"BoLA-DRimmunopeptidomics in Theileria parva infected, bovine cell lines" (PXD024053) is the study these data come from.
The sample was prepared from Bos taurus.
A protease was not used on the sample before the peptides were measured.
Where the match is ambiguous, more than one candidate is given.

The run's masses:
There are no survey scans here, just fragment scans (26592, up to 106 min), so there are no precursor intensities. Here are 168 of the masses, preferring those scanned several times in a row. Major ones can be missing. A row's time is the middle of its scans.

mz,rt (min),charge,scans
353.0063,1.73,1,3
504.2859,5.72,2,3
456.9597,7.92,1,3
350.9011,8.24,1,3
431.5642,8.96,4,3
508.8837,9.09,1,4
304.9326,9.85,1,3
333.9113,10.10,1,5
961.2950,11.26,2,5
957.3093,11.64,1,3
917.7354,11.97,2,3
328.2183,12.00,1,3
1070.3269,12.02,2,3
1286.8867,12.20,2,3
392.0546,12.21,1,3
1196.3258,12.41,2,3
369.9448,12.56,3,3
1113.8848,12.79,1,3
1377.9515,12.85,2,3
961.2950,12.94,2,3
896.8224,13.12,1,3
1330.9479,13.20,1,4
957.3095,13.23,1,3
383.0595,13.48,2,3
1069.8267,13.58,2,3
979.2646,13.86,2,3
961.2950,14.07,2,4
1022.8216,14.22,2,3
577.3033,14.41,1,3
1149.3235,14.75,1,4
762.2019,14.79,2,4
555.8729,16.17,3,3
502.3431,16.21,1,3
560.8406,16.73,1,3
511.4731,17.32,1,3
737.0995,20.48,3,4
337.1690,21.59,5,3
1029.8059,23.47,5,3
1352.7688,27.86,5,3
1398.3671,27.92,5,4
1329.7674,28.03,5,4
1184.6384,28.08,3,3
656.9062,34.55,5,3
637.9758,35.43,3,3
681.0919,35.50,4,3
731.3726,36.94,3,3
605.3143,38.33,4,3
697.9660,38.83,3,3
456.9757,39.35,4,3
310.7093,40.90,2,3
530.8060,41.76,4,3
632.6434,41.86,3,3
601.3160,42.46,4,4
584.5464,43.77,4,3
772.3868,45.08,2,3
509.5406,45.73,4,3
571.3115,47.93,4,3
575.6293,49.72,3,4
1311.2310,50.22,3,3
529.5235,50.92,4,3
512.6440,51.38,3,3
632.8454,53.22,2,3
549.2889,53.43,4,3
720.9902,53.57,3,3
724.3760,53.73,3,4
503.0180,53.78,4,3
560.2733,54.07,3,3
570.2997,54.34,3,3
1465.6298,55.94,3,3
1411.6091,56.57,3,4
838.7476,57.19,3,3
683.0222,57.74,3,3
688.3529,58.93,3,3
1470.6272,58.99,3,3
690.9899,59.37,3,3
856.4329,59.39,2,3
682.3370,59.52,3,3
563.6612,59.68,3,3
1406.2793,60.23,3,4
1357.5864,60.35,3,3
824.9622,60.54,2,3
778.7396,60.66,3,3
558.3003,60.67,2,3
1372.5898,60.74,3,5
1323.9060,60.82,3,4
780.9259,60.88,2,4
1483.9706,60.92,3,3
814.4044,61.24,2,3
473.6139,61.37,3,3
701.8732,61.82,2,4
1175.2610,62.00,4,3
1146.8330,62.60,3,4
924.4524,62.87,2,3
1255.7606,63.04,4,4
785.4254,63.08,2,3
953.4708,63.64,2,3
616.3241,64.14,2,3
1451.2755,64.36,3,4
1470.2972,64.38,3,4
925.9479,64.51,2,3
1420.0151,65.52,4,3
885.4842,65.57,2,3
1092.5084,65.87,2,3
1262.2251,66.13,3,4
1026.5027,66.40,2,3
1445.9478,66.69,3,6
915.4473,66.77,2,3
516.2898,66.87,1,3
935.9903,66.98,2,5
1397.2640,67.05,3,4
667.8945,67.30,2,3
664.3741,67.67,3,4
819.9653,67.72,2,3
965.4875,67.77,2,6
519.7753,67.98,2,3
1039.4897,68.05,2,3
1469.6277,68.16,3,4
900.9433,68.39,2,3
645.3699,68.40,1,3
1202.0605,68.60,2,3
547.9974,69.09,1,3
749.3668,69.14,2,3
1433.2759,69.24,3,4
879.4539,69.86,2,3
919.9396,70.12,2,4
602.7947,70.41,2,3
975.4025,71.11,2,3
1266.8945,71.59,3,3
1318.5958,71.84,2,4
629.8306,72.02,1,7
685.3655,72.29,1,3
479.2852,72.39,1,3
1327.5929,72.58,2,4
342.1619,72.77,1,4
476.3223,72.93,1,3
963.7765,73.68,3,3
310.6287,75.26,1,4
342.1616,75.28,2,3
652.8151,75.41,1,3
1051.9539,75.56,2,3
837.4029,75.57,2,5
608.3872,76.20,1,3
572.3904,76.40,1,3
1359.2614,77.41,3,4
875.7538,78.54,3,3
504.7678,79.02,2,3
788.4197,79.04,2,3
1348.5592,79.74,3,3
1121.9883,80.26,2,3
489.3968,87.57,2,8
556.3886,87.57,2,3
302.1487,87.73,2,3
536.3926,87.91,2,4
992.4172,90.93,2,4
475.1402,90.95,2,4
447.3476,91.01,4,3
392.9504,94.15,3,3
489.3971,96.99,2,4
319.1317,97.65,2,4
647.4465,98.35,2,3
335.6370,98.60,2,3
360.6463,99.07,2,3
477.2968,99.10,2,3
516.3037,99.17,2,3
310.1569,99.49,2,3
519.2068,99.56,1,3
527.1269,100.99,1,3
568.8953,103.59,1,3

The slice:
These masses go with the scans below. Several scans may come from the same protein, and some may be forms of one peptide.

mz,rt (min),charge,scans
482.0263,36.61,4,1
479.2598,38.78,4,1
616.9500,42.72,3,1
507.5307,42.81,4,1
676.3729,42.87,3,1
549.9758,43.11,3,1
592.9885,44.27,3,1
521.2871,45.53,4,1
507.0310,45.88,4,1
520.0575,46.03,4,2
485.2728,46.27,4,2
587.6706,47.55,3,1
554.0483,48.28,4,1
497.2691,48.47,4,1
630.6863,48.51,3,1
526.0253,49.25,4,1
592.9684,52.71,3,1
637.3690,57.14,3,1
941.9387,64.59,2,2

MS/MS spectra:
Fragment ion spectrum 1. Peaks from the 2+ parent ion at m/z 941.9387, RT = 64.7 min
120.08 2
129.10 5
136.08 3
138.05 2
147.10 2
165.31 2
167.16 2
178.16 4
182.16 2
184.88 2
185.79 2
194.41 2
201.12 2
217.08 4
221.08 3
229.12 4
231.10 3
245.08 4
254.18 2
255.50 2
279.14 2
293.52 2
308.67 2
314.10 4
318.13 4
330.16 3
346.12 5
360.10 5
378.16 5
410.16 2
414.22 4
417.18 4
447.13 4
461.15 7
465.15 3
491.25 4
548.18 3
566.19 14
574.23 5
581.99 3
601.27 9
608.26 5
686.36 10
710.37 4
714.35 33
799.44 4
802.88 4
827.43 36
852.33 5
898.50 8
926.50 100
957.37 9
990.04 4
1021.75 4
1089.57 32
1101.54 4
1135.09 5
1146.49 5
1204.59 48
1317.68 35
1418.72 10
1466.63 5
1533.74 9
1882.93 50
Fragment assignments: 136.08 -> Y immonium | 201.12 -> internal DI-CO | 217.08 -> internal TD | 221.08 -> y(2) | 229.12 -> internal DI | 245.08 -> internal DE | 330.16 -> internal DIT | 346.12 -> internal TDE | 360.10 -> internal DED | 378.16 -> internal VYD | 414.22 -> b(8) 2+ | 447.13 -> y(4)-H2O | 461.15 -> internal TDED | 465.15 -> y(4) | 491.25 -> internal LVYD | 548.18 -> y(5)-H2O | 566.19 -> y(5) | 601.27 -> b(6) | 686.36 -> a(7) | 714.35 -> b(7) | 799.44 -> a(8) | 827.43 -> b(8) | 898.50 -> a(9) | 926.50 -> b(9) | 957.37 -> y(8) | 1089.57 -> b(10) | 1204.59 -> b(11) | 1317.68 -> b(12) | 1418.72 -> b(13) | 1533.74 -> b(14)
Proposed peptides:
* RDSNGAILVYDITDEDS 99%
From: Ras-related protein Rab-21 (RAB21, Q17R06)

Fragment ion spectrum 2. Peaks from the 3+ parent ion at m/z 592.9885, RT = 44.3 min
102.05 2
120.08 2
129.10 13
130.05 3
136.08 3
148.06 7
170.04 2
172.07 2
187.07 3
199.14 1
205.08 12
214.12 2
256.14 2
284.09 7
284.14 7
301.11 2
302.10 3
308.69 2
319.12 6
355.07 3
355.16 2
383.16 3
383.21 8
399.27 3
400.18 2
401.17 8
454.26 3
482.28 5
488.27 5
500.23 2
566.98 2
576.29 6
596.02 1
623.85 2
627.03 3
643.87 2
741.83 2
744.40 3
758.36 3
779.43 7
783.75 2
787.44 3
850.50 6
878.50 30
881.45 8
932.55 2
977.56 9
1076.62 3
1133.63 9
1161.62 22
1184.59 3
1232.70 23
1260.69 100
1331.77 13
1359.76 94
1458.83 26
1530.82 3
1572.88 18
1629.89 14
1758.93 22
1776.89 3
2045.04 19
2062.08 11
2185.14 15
Fragment assignments: 102.05 -> E immonium | 130.05 -> y(1)-H2O | 136.08 -> Y immonium | 148.06 -> y(1) | 172.07 -> internal NG | 187.07 -> y(2)-H2O | 199.14 -> internal VV | 205.08 -> y(2) | 214.12 -> internal VN | 256.14 -> internal PW-CO | 284.14 -> internal PW | 301.11 -> y(3)-H2O | 302.10 -> y(3)-NH3 | 308.69 -> b(5) 2+ | 319.12 -> y(3) | 383.21 -> internal VPW | 400.18 -> y(4)-H2O | 401.17 -> y(4)-NH3 | 482.28 -> internal VPWV | 488.27 -> b(4) | 500.23 -> y(5)-NH3 | 779.43 -> b(6) | 850.50 -> a(7) | 878.50 -> b(7) | 881.45 -> y(8)-H2O | 1133.63 -> a(9) | 1161.62 -> b(9) | 1232.70 -> a(10) | 1260.69 -> b(10) | 1331.77 -> a(11) | 1359.76 -> b(11) | 1458.83 -> b(12) | 1572.88 -> b(13) | 1629.89 -> b(14)
Proposed peptides:
* RPPHKYVPWVVVNGE 99%
From: Gamma-interferon-inducible lysosomal thiol reductase (IFI30, A6QPN6)

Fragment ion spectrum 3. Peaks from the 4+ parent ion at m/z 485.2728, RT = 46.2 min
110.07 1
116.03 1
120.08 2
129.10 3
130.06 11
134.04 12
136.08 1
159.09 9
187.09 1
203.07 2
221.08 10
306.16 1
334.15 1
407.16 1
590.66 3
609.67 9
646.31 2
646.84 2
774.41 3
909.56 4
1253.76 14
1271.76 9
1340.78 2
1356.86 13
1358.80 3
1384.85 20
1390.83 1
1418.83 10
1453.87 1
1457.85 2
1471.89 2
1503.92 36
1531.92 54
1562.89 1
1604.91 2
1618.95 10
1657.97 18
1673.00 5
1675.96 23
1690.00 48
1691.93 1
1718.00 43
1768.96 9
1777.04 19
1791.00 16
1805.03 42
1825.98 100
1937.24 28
Fragment assignments: 110.07 -> H immonium | 116.03 -> y(1)-H2O | 120.08 -> F immonium | 134.04 -> y(1) | 159.09 -> W immonium | 203.07 -> y(2)-H2O | 221.08 -> y(2) | 407.16 -> y(3) | 909.56 -> b(7) | 1253.76 -> b(10)-H2O | 1271.76 -> b(10) | 1356.86 -> a(11) | 1384.85 -> b(11) | 1503.92 -> a(12) | 1531.92 -> b(12) | 1690.00 -> a(13) | 1718.00 -> b(13) | 1777.04 -> a(14) | 1805.03 -> b(14)
Proposed peptides:
* IRRIEIQPKHIFWSD 90%
From: Coatomer subunit beta' (COPB2, P35605)

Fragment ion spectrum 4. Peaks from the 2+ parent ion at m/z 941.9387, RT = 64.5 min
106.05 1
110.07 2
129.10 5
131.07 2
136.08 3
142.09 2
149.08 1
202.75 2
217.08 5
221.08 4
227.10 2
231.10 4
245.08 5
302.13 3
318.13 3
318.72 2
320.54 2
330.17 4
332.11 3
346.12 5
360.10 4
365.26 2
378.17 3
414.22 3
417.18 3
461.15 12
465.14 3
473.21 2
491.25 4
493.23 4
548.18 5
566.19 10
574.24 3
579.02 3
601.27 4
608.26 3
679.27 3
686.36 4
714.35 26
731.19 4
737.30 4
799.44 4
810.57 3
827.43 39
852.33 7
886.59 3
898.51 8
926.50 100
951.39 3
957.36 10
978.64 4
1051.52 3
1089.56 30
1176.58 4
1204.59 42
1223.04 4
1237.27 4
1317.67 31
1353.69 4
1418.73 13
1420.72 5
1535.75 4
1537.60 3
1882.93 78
Same precursor as scan 1 and at about the same time. The peaks in common include scan 1's b(10), b(11), b(12), b(13), y(2), y(4), y(5) and y(8).
Fragment assignments: 106.05 -> y(1) | 136.08 -> Y immonium | 217.08 -> internal TD | 221.08 -> y(2) | 245.08 -> internal DE | 330.17 -> internal DIT | 332.11 -> y(3)-H2O | 346.12 -> internal TDE | 360.10 -> internal DED | 378.17 -> internal VYD | 414.22 -> b(8) 2+ | 461.15 -> internal TDED | 465.14 -> y(4) | 473.21 -> b(4) | 491.25 -> internal LVYD | 493.23 -> internal YDIT | 548.18 -> y(5)-H2O | 566.19 -> y(5) | 601.27 -> b(6) | 679.27 -> y(6) | 686.36 -> a(7) | 714.35 -> b(7) | 799.44 -> a(8) | 827.43 -> b(8) | 898.51 -> a(9) | 926.50 -> b(9) | 957.36 -> y(8) | 1089.56 -> b(10) | 1204.59 -> b(11) | 1317.67 -> b(12) | 1418.73 -> b(13)
Proposed peptides:
* RDSNGAILVYDITDEDS 99%
From: Ras-related protein Rab-21 (RAB21, Q17R06)

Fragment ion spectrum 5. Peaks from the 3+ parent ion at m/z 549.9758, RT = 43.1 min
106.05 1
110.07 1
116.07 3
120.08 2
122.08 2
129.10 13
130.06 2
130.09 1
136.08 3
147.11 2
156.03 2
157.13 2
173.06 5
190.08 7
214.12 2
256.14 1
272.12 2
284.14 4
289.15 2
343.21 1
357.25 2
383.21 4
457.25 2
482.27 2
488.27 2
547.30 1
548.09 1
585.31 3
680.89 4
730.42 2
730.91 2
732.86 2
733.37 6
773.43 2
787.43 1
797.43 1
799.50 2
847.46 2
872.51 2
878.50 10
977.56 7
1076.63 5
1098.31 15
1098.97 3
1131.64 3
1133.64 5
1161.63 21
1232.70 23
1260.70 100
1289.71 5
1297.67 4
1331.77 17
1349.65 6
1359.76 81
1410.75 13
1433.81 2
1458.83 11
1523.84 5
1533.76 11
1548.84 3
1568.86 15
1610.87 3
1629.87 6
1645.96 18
Compared with scan 2, this peptide measures about 129.04 Da lighter. Recurring here: that scan's b(4), b(7), b(9), b(10), b(11) and b(12). Shifted by that mass: that scan's y(3) to 190.08 (y(2) here).
Fragment assignments: 110.07 -> H immonium | 136.08 -> Y immonium | 173.06 -> y(2)-NH3 | 190.08 -> y(2) | 214.12 -> internal VN | 256.14 -> internal PW-CO | 272.12 -> y(3)-NH3 | 284.14 -> internal PW | 289.15 -> y(3) | 383.21 -> internal VPW | 482.27 -> internal VPWV | 488.27 -> b(4) | 878.50 -> b(7) | 1133.64 -> a(9) | 1161.63 -> b(9) | 1232.70 -> a(10) | 1260.70 -> b(10) | 1331.77 -> a(11) | 1359.76 -> b(11) | 1458.83 -> b(12)
Proposed peptides:
* RPPHKYVPWVVVNG 90%
From: Gamma-interferon-inducible lysosomal thiol reductase (IFI30, A6QPN6)

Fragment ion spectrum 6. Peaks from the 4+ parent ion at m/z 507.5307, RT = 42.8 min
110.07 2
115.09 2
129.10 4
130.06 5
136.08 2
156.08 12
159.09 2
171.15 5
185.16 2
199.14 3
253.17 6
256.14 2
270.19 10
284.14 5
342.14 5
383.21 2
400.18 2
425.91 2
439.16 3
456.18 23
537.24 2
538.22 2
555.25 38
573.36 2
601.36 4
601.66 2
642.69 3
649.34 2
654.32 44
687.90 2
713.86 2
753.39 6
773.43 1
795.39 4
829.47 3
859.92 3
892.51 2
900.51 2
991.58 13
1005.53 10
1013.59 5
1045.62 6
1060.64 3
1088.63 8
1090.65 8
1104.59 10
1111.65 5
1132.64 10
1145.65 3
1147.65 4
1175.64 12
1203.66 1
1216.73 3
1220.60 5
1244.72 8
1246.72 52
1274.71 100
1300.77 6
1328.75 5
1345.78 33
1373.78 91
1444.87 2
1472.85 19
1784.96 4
Fragment assignments: 110.07 -> H immonium | 136.08 -> Y immonium | 156.08 -> y(1) | 159.09 -> W immonium | 171.15 -> internal VV-CO | 199.14 -> internal VV | 253.17 -> b(2)-NH3 | 256.14 -> internal PW-CO | 270.19 -> b(2) | 284.14 -> internal PW | 342.14 -> y(3) | 383.21 -> internal VPW | 400.18 -> internal VNGE | 439.16 -> y(4)-NH3 | 456.18 -> y(4) | 537.24 -> y(5)-H2O | 538.22 -> y(5)-NH3 | 555.25 -> y(5) | 573.36 -> a(5) | 601.36 -> b(5) | 654.32 -> y(6) | 753.39 -> y(7) | 892.51 -> b(7) | 991.58 -> b(8) | 1060.64 -> a(9) | 1088.63 -> b(9) | 1246.72 -> a(10) | 1274.71 -> b(10) | 1345.78 -> a(11) | 1373.78 -> b(11) | 1472.85 -> b(12)
Proposed peptides:
* LRPPHKYVPWVVVNGEH 99%
From: Gamma-interferon-inducible lysosomal thiol reductase (IFI30, A6QPN6)

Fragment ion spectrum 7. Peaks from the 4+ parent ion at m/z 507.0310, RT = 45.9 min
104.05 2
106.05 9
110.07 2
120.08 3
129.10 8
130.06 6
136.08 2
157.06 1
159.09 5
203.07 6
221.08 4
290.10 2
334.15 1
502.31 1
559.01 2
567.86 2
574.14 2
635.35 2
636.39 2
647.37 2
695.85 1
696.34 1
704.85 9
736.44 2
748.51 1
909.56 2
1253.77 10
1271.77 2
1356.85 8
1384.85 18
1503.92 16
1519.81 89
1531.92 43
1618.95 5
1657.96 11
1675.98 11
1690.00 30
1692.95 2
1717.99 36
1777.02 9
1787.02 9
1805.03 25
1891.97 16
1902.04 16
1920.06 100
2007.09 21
Compared with scan 3, the neutral mass is about 87.03 Da heavier. Recurring here: that scan's b(7), b(10), b(11), b(12), b(13) and b(14). Shifted by that mass: that scan's y(1) to 221.08 (y(2) here).
Fragment assignments: 106.05 -> y(1) | 110.07 -> H immonium | 120.08 -> F immonium | 159.09 -> W immonium | 203.07 -> y(2)-H2O | 221.08 -> y(2) | 290.10 -> y(3)-H2O | 334.15 -> internal FW | 567.86 -> b(9) 2+ | 636.39 -> b(10) 2+ | 909.56 -> b(7) | 1271.77 -> b(10) | 1356.85 -> a(11) | 1384.85 -> b(11) | 1503.92 -> a(12) | 1531.92 -> b(12) | 1690.00 -> a(13) | 1717.99 -> b(13) | 1787.02 -> b(14)-H2O | 1805.03 -> b(14) | 1902.04 -> b(15)-H2O | 1920.06 -> b(15)
Proposed peptides:
* IRRIEIQPKHIFWSDS 99%
From: Coatomer subunit beta' (COPB2, P35605)

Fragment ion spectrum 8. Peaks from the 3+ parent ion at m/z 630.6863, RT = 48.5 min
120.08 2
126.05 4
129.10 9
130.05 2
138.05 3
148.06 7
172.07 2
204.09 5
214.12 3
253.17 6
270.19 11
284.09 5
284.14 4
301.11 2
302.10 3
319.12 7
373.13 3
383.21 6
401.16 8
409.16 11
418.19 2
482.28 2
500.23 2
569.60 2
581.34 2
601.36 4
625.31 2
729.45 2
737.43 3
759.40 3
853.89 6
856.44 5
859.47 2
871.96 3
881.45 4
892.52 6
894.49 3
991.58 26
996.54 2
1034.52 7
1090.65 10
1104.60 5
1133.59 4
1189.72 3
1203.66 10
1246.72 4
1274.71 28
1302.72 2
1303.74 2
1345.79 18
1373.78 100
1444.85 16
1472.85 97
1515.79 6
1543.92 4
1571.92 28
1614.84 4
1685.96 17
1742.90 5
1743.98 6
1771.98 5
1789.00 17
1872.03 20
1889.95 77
Against scan 2, this peptide measures about 113.09 Da heavier. Shared peaks include scan 2's y(1) and y(3). Shifted by that mass: that scan's b(4) to 601.36 (b(5) here), b(6) to 892.52 (b(7) here), b(7) to 991.58 (b(8) here), b(9) to 1274.71 (b(10) here), b(10) to 1373.78 (b(11) here).
Fragment assignments: 130.05 -> y(1)-H2O | 148.06 -> y(1) | 172.07 -> internal NG | 214.12 -> internal VN | 253.17 -> b(2)-NH3 | 270.19 -> b(2) | 284.14 -> internal PW | 301.11 -> y(3)-H2O | 302.10 -> y(3)-NH3 | 319.12 -> y(3) | 383.21 -> internal VPW | 401.16 -> y(4)-NH3 | 418.19 -> y(4) | 482.28 -> internal VPWV | 500.23 -> y(5)-NH3 | 581.34 -> internal PWVVV | 601.36 -> b(5) | 729.45 -> b(6) | 881.45 -> y(8)-H2O | 892.52 -> b(7) | 991.58 -> b(8) | 1246.72 -> a(10) | 1274.71 -> b(10) | 1345.79 -> a(11) | 1373.78 -> b(11) | 1444.85 -> a(12) | 1472.85 -> b(12) | 1543.92 -> a(13) | 1571.92 -> b(13) | 1685.96 -> b(14)
Proposed peptides:
* LRPPHKYVPWVVVNGE 99%
From: Gamma-interferon-inducible lysosomal thiol reductase (IFI30, A6QPN6)
Another precursor seems to contribute: RGDNWKVFQLRDVQE, charge 3, m/z 630.66; its peaks: 759.40 -> y(6) | 856.44 -> b(7) | 1034.52 -> y(8) | 1133.59 -> y(9) | 1614.84 -> b(13) | 1742.90 -> b(14)

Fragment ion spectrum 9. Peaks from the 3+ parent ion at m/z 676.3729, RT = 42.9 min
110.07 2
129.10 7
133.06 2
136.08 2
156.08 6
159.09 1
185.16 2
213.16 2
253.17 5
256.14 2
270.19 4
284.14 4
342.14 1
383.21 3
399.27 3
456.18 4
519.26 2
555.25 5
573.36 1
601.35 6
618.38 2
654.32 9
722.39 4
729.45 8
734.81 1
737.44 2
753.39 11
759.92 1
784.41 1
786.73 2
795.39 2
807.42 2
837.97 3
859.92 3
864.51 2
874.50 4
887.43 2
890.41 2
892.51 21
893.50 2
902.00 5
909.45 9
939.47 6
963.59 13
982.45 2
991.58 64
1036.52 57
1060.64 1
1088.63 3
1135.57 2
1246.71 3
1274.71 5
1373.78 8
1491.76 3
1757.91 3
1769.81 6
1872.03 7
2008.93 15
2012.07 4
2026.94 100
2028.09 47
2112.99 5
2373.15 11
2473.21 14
Same neutral mass as scan 6, in a different charge state and at about the same time. Recurring here: that scan's b(10), b(11), y(1), y(3), y(4), y(5), y(6) and y(7).
Fragment assignments: 110.07 -> H immonium | 136.08 -> Y immonium | 156.08 -> y(1) | 159.09 -> W immonium | 253.17 -> b(2)-NH3 | 256.14 -> internal PW-CO | 270.19 -> b(2) | 284.14 -> internal PW | 342.14 -> y(3) | 383.21 -> internal VPW | 456.18 -> y(4) | 555.25 -> y(5) | 573.36 -> a(5) | 601.35 -> b(5) | 654.32 -> y(6) | 722.39 -> internal PPHKYV | 729.45 -> b(6) | 753.39 -> y(7) | 864.51 -> a(7) | 874.50 -> b(7)-H2O | 892.51 -> b(7) | 939.47 -> y(8) | 963.59 -> a(8) | 991.58 -> b(8) | 1036.52 -> y(9) | 1060.64 -> a(9) | 1088.63 -> b(9) | 1246.71 -> a(10) | 1274.71 -> b(10) | 1373.78 -> b(11) | 1757.91 -> y(15) | 1872.03 -> b(16)
Proposed peptides:
* LRPPHKYVPWVVVNGEH 99%
From: Gamma-interferon-inducible lysosomal thiol reductase (IFI30, A6QPN6)

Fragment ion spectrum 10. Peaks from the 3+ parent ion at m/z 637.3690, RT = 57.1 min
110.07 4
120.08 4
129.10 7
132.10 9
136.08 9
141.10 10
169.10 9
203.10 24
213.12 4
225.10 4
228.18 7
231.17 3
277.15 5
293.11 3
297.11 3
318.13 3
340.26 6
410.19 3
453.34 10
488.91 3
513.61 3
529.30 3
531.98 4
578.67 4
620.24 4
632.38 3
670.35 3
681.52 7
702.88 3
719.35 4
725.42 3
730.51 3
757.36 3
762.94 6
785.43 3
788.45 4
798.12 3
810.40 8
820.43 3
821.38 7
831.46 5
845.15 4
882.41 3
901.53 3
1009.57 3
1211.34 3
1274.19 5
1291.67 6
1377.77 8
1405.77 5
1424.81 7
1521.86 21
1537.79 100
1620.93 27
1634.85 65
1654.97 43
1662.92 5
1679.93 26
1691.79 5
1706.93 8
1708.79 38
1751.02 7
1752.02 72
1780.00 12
Fragment assignments: 132.10 -> y(1) | 231.17 -> y(2) | 725.42 -> b(15) 2+ | 788.45 -> y(7) | 831.46 -> b(17)-H2O 2+ | 901.53 -> y(8) | 1009.57 -> b(11) | 1654.97 -> y(16) | 1662.92 -> b(17)-NH3 | 1679.93 -> b(17) | 1752.02 -> y(17)
Proposed peptides:
* TGPPGVGKTTLIQKATEVL 90%
From: Cancer-related nucleoside-triphosphatase homolog (NTPCR, Q1LZ78)

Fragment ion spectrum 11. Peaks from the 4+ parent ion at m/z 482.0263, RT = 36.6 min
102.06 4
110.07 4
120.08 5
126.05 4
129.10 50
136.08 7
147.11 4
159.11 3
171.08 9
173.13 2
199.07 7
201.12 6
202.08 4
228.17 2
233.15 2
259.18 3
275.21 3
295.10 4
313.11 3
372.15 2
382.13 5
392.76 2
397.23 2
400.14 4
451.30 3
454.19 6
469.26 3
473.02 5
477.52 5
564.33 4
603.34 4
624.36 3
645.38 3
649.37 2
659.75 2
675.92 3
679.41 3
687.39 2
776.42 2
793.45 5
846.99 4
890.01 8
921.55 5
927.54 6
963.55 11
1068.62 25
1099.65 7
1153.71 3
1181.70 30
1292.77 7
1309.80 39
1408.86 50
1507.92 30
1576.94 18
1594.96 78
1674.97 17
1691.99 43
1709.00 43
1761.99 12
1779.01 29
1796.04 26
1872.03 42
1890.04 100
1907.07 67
Fragment assignments: 102.06 -> a(1) | 120.08 -> F immonium | 129.10 -> y(1)-H2O | 147.11 -> y(1) | 199.07 -> b(2)-H2O | 202.08 -> internal SN | 228.17 -> internal VK | 275.21 -> y(2) | 313.11 -> b(3)-H2O | 397.23 -> y(6) 2+ | 400.14 -> b(4)-H2O | 477.52 -> precursor-H2O 4+ | 679.41 -> y(5) | 793.45 -> y(6) | 921.55 -> y(7) | 1068.62 -> y(8) | 1181.70 -> y(9) | 1292.77 -> y(10)-NH3 | 1309.80 -> y(10) | 1408.86 -> y(11) | 1507.92 -> y(12) | 1576.94 -> y(13)-H2O | 1594.96 -> y(13) | 1691.99 -> y(14)-NH3 | 1709.00 -> y(14) | 1796.04 -> y(15)
Proposed peptides:
* ESNSVVKIFKNFKEKK 99%
From: Coatomer subunit beta' (COPB2, P35605)

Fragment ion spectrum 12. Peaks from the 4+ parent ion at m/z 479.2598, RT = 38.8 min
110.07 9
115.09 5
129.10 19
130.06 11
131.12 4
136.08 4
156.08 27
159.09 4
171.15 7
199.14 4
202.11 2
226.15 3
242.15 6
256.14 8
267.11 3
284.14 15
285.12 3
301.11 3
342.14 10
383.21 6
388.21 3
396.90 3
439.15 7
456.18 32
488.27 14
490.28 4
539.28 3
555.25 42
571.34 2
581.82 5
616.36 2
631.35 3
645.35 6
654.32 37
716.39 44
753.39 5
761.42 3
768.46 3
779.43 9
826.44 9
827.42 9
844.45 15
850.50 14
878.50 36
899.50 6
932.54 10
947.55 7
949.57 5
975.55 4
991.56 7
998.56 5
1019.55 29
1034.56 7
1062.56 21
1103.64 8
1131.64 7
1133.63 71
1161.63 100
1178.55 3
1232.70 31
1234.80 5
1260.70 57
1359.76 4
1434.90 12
Relative to scan 6, the neutral mass is about 113.08 Da lighter. The peaks in common include scan 6's y(1), y(3), y(4), y(5), y(6) and y(7). Shifted by that mass: that scan's b(5) to 488.27 (b(4) here), b(7) to 779.43 (b(6) here), b(8) to 878.50 (b(7) here), b(9) to 975.55 (b(8) here), b(10) to 1161.63 (b(9) here).
Fragment assignments: 110.07 -> H immonium | 136.08 -> Y immonium | 156.08 -> y(1) | 159.09 -> W immonium | 171.15 -> internal VV-CO | 199.14 -> internal VV | 256.14 -> internal PW-CO | 267.11 -> y(2)-H2O | 284.14 -> internal PW | 285.12 -> y(2) | 301.11 -> internal NGE | 342.14 -> y(3) | 383.21 -> internal VPW | 439.15 -> y(4)-NH3 | 456.18 -> y(4) | 488.27 -> b(4) | 555.25 -> y(5) | 616.36 -> b(5) | 654.32 -> y(6) | 753.39 -> y(7) | 761.42 -> b(6)-H2O | 779.43 -> b(6) | 850.50 -> a(7) | 878.50 -> b(7) | 947.55 -> a(8) | 975.55 -> b(8) | 1133.63 -> a(9) | 1161.63 -> b(9) | 1232.70 -> a(10) | 1260.70 -> b(10) | 1359.76 -> b(11)
Proposed peptides:
* RPPHKYVPWVVVNGEH 99%
From: Gamma-interferon-inducible lysosomal thiol reductase (IFI30, A6QPN6)

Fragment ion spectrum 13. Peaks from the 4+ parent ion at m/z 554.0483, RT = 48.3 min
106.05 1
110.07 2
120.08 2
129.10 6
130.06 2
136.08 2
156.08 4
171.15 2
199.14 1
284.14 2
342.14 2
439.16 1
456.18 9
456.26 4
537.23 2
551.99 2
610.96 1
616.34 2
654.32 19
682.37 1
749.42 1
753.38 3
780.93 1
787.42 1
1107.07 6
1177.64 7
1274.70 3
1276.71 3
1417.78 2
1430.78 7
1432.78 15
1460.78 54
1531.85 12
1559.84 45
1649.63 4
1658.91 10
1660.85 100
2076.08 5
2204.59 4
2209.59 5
Relative to scan 9, the neutral mass is about 186.07 Da heavier. Recurring here: that scan's y(1), y(3), y(4), y(6) and y(7). Moved by the same mass: scan 9's b(2) to 456.26 (b(4) here), b(5) to 787.42 (b(7) here), b(8) to 1177.64 (b(10) here), b(9) to 1274.70 (b(11) here), b(10) to 1460.78 (b(12) here).
Fragment assignments: 110.07 -> H immonium | 136.08 -> Y immonium | 156.08 -> y(1) | 171.15 -> internal VV-CO | 199.14 -> internal VV | 284.14 -> internal PW | 342.14 -> y(3) | 439.16 -> y(4)-NH3 | 456.18 -> y(4) | 456.26 -> b(4) | 654.32 -> y(6) | 753.38 -> y(7) | 787.42 -> b(7) | 1107.07 -> precursor 2+ | 1177.64 -> b(10) | 1274.70 -> b(11) | 1432.78 -> a(12) | 1460.78 -> b(12) | 1531.85 -> a(13) | 1559.84 -> b(13) | 1658.91 -> b(14) | 1660.85 -> y(14)
Proposed peptides:
* DALRPPHKYVPWVVVNGEH 99%
From: Gamma-interferon-inducible lysosomal thiol reductase (IFI30, A6QPN6)

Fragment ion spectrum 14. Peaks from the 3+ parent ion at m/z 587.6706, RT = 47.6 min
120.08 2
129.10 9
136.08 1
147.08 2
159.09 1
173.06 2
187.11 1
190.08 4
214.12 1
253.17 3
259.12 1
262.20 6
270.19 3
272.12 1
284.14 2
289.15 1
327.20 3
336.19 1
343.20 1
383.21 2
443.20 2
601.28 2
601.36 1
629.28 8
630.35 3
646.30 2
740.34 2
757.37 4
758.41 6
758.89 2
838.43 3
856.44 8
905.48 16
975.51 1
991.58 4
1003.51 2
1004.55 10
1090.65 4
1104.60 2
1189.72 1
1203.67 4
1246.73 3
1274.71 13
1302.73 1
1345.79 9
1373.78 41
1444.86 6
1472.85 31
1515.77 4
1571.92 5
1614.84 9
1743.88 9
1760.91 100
Relative to scan 5, this peptide measures about 113.08 Da heavier. The peaks in common include scan 5's y(2) and y(3). Moved by the same mass: that scan's b(4) to 601.36 (b(5) here), b(7) to 991.58 (b(8) here), b(9) to 1274.71 (b(10) here), b(10) to 1373.78 (b(11) here), b(11) to 1472.85 (b(12) here).
Fragment assignments: 136.08 -> Y immonium | 159.09 -> W immonium | 173.06 -> y(2)-NH3 | 190.08 -> y(2) | 253.17 -> b(2)-NH3 | 270.19 -> b(2) | 272.12 -> y(3)-NH3 | 289.15 -> y(3) | 383.21 -> internal VPW | 601.36 -> b(5) | 991.58 -> b(8) | 1246.73 -> a(10) | 1274.71 -> b(10) | 1345.79 -> a(11) | 1373.78 -> b(11) | 1444.86 -> a(12) | 1472.85 -> b(12) | 1571.92 -> b(13)
Proposed peptides:
* LRPPHKYVPWVVVNG 99%
From: Gamma-interferon-inducible lysosomal thiol reductase (IFI30, A6QPN6)
Another precursor seems to contribute: RGDNWKVFQLRDVQ, charge 3, m/z 587.64; its peaks: 147.08 -> y(1) | 443.20 -> b(4) | 629.28 -> b(5) | 630.35 -> y(5) | 757.37 -> b(6) | 758.41 -> y(6) | 856.44 -> b(7) | 905.48 -> y(7) | 1003.51 -> b(8) | 1004.55 -> y(8) | 1515.77 -> b(12) | 1614.84 -> b(13)

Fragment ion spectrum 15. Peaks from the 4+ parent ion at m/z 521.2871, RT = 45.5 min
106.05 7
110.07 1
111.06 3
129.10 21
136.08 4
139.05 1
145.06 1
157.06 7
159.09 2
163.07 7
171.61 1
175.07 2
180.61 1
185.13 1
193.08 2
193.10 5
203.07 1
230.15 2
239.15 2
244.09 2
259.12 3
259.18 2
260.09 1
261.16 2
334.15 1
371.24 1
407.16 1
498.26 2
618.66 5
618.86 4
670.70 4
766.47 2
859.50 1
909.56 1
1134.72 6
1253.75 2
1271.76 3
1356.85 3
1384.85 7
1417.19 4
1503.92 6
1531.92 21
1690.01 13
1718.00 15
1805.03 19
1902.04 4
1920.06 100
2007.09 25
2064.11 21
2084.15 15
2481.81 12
Against scan 7, the neutral mass is about 57.02 Da heavier. The peaks in common include that scan's b(7), b(10), b(11), b(12), b(13), b(14) and b(15). Moved by the same mass: scan 7's y(1) to 163.07 (y(2) here).
Fragment assignments: 110.07 -> H immonium | 145.06 -> y(2)-H2O | 159.09 -> W immonium | 163.07 -> y(2) | 175.07 -> internal SD-CO | 203.07 -> internal SD | 260.09 -> y(3)-H2O | 334.15 -> internal FW | 859.50 -> b(13) 2+ | 909.56 -> b(7) | 1253.75 -> b(10)-H2O | 1271.76 -> b(10) | 1356.85 -> a(11) | 1384.85 -> b(11) | 1503.92 -> a(12) | 1531.92 -> b(12) | 1690.01 -> a(13) | 1718.00 -> b(13) | 1805.03 -> b(14) | 1902.04 -> b(15)-H2O | 1920.06 -> b(15) | 2007.09 -> b(16)
Proposed peptides:
* IRRIEIQPKHIFWSDSG 99%
From: Coatomer subunit beta' (COPB2, P35605)

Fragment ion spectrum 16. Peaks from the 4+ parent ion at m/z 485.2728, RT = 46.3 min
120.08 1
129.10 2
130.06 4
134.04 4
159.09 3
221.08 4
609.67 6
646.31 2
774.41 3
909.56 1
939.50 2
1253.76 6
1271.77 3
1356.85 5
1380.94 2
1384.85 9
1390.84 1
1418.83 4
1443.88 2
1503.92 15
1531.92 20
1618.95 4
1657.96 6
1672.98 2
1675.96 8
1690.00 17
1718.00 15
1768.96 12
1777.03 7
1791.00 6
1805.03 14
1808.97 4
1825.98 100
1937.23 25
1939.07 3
The same precursor as scan 3 and at about the same time. Recurring here: that scan's b(7), b(10), b(11), b(12), b(13), b(14), y(1) and y(2).
Fragment assignments: 120.08 -> F immonium | 134.04 -> y(1) | 159.09 -> W immonium | 221.08 -> y(2) | 909.56 -> b(7) | 1253.76 -> b(10)-H2O | 1271.77 -> b(10) | 1356.85 -> a(11) | 1384.85 -> b(11) | 1503.92 -> a(12) | 1531.92 -> b(12) | 1690.00 -> a(13) | 1718.00 -> b(13) | 1777.03 -> a(14) | 1805.03 -> b(14)
Proposed peptides:
* IRRIEIQPKHIFWSD 90%
From: Coatomer subunit beta' (COPB2, P35605)

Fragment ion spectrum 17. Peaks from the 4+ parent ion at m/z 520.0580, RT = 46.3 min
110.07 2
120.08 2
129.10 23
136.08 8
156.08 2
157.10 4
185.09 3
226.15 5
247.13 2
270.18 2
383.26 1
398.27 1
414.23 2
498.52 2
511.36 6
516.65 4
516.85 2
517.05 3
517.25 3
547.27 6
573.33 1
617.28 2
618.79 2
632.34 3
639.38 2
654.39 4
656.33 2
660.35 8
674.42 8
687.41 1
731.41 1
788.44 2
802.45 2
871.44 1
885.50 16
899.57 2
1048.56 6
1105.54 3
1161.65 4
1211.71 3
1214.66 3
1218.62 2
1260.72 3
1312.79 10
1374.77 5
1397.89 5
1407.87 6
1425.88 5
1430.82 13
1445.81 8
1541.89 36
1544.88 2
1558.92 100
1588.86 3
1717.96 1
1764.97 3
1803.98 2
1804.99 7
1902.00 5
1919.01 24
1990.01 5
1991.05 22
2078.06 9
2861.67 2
Fragment assignments: -
Proposed peptides: no reliable match

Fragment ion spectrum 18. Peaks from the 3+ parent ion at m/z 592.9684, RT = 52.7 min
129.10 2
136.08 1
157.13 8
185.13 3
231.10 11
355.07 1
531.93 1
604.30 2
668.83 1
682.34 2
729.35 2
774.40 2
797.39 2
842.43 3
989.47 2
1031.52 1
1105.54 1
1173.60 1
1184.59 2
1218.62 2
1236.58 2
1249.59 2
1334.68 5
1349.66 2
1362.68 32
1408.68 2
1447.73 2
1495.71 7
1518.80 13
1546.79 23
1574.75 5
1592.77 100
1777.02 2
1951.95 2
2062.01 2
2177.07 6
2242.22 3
Fragment assignments: 136.08 -> Y immonium | 157.13 -> a(2) | 185.13 -> b(2) | 231.10 -> y(2) | 604.30 -> y(5) | 668.83 -> b(11) 2+ | 1031.52 -> y(8) | 1173.60 -> b(10) | 1408.68 -> y(11) | 1495.71 -> y(12) | 1518.80 -> a(13) | 1546.79 -> b(13) | 1574.75 -> y(13)-H2O | 1592.77 -> y(13)
Proposed peptides:
* ALPSYVDRRDYPLPD 99%
From: Cytochrome c oxidase subunit 4 isoform 1, mitochondrial (COX4I1, P00423)

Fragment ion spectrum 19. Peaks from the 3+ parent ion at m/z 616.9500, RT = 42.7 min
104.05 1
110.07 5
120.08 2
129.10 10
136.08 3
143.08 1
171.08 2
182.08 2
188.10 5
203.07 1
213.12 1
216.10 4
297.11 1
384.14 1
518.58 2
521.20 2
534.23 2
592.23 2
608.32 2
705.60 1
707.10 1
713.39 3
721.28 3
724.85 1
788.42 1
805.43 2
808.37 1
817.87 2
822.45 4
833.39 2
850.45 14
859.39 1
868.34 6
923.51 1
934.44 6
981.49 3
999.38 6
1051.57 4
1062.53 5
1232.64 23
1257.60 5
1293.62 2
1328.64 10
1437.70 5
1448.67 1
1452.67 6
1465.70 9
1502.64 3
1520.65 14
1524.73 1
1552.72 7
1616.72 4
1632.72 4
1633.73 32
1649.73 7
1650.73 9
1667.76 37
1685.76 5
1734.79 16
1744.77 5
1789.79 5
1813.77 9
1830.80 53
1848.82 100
Fragment assignments: 104.05 -> M immonium | 110.07 -> H immonium | 120.08 -> F immonium | 136.08 -> Y immonium | 182.08 -> y(1) | 188.10 -> a(2) | 203.07 -> internal SD | 216.10 -> b(2) | 297.11 -> y(2) | 384.14 -> y(3) | 521.20 -> y(4) | 592.23 -> y(5) | 713.39 -> b(6) | 721.28 -> y(6) | 808.37 -> y(13)-H2O 2+ | 822.45 -> a(7) | 850.45 -> b(7) | 859.39 -> y(14)-NH3 2+ | 868.34 -> y(7) | 981.49 -> b(8) | 999.38 -> y(8) | 1257.60 -> b(10) | 1328.64 -> b(11) | 1437.70 -> a(12) | 1448.67 -> b(12)-NH3 | 1465.70 -> b(12) | 1502.64 -> y(12)-H2O | 1520.65 -> y(12) | 1524.73 -> a(13) | 1552.72 -> b(13) | 1616.72 -> y(13)-NH3 | 1633.73 -> y(13) | 1650.73 -> b(14)-NH3 | 1667.76 -> b(14) | 1734.79 -> y(14) | 1848.82 -> precursor
Proposed peptides:
* NTLERVHMFEAHSDY 99%
From: Coatomer subunit beta' (COPB2, P35605)

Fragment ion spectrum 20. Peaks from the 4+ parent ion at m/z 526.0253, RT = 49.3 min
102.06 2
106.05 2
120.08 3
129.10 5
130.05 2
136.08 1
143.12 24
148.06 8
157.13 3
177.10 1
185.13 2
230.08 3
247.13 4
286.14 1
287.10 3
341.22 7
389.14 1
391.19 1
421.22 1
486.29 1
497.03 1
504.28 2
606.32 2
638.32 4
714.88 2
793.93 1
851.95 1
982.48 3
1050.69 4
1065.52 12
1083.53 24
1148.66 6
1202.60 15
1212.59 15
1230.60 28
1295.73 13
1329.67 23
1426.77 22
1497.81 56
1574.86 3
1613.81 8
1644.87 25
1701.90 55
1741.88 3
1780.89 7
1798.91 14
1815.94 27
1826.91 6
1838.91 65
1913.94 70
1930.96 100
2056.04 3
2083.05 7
Fragment assignments: 120.08 -> F immonium | 143.12 -> a(2) | 230.08 -> internal DN | 286.14 -> b(3) | 287.10 -> internal DNG | 1148.66 -> y(9) | 1295.73 -> y(10) | 1426.77 -> y(11) | 1497.81 -> y(12) | 1644.87 -> y(13) | 1701.90 -> y(14) | 1798.91 -> y(15)-NH3 | 1815.94 -> y(15) | 1913.94 -> y(16)-NH3 | 1930.96 -> y(16)
Proposed peptides:
* GLDNGFAMFHKVRIPRQD 90%
From: Acyl-coenzyme A oxidase (ACOX3, A0AAA9SE78)

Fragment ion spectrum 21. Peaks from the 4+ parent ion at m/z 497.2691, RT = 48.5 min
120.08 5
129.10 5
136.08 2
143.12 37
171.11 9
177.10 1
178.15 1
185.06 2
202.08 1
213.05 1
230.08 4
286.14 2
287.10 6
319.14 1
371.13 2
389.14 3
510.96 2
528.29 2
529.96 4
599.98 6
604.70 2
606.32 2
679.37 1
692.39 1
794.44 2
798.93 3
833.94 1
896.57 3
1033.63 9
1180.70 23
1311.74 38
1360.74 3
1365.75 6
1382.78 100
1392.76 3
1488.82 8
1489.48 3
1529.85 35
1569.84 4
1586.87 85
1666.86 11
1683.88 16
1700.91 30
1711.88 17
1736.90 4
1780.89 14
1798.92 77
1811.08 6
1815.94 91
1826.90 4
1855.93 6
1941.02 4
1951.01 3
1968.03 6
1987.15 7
Compared with scan 20, this peptide measures about 115.02 Da lighter. The peaks in common include scan 20's b(3). Shifted by that mass: that scan's y(9) to 1033.63 (y(8) here), y(10) to 1180.70 (y(9) here), y(11) to 1311.74 (y(10) here), y(12) to 1382.78 (y(11) here), y(13) to 1529.85 (y(12) here).
Fragment assignments: 120.08 -> F immonium | 143.12 -> a(2) | 171.11 -> b(2) | 202.08 -> internal DN-CO | 230.08 -> internal DN | 286.14 -> b(3) | 287.10 -> internal DNG | 319.14 -> internal NGF | 896.57 -> y(7) | 1033.63 -> y(8) | 1180.70 -> y(9) | 1311.74 -> y(10) | 1365.75 -> y(11)-NH3 | 1382.78 -> y(11) | 1529.85 -> y(12) | 1569.84 -> y(13)-NH3 | 1586.87 -> y(13) | 1683.88 -> b(15) | 1700.91 -> y(14) | 1798.92 -> y(15)-NH3 | 1815.94 -> y(15)
Proposed peptides:
* GLDNGFAMFHKVRIPRQ 99%
From: Acyl-coenzyme A oxidase (ACOX3, A0AAA9SE78)

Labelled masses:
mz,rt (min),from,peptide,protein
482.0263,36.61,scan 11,ESNSVVKIFKNFKEKK,COPB2
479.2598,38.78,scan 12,RPPHKYVPWVVVNGEH,IFI30
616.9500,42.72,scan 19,NTLERVHMFEAHSDY,COPB2
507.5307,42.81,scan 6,LRPPHKYVPWVVVNGEH,IFI30
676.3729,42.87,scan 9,LRPPHKYVPWVVVNGEH,IFI30
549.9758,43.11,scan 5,RPPHKYVPWVVVNG,IFI30
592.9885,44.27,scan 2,RPPHKYVPWVVVNGE,IFI30
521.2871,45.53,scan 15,IRRIEIQPKHIFWSDSG,COPB2
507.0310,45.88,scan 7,IRRIEIQPKHIFWSDS,COPB2
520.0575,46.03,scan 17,unknown,-
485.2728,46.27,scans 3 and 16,IRRIEIQPKHIFWSD,COPB2
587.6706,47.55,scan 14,LRPPHKYVPWVVVNG,IFI30
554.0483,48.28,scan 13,DALRPPHKYVPWVVVNGEH,IFI30
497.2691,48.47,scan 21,GLDNGFAMFHKVRIPRQ,ACOX3
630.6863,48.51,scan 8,LRPPHKYVPWVVVNGE,IFI30
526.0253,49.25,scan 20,GLDNGFAMFHKVRIPRQD,ACOX3
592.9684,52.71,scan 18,ALPSYVDRRDYPLPD,COX4I1
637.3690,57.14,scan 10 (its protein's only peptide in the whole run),TGPPGVGKTTLIQKATEVL,NTPCR (rests on one peptide)
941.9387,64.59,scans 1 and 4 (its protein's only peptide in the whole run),RDSNGAILVYDITDEDS,RAB21 (rests on one peptide)

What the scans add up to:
- Scans 2, 5, 6, 8, 9, 12, 13 and 14: 7 peptides of Gamma-interferon-inducible lysosomal thiol reductase (IFI30, A6QPN6). These scans cover residues 190-208 of its 244 residues.
- Scans 3, 7, 11, 15, 16 and 19: 5 peptides of Coatomer subunit beta' (COPB2, P35605). These scans cover residues 87-101, 407-422 and 458-474 of its 906 residues.
- Scans 20 and 21: 2 peptides of Acyl-coenzyme A oxidase (ACOX3, A0AAA9SE78). These scans cover residues 255-272 of its 758 residues.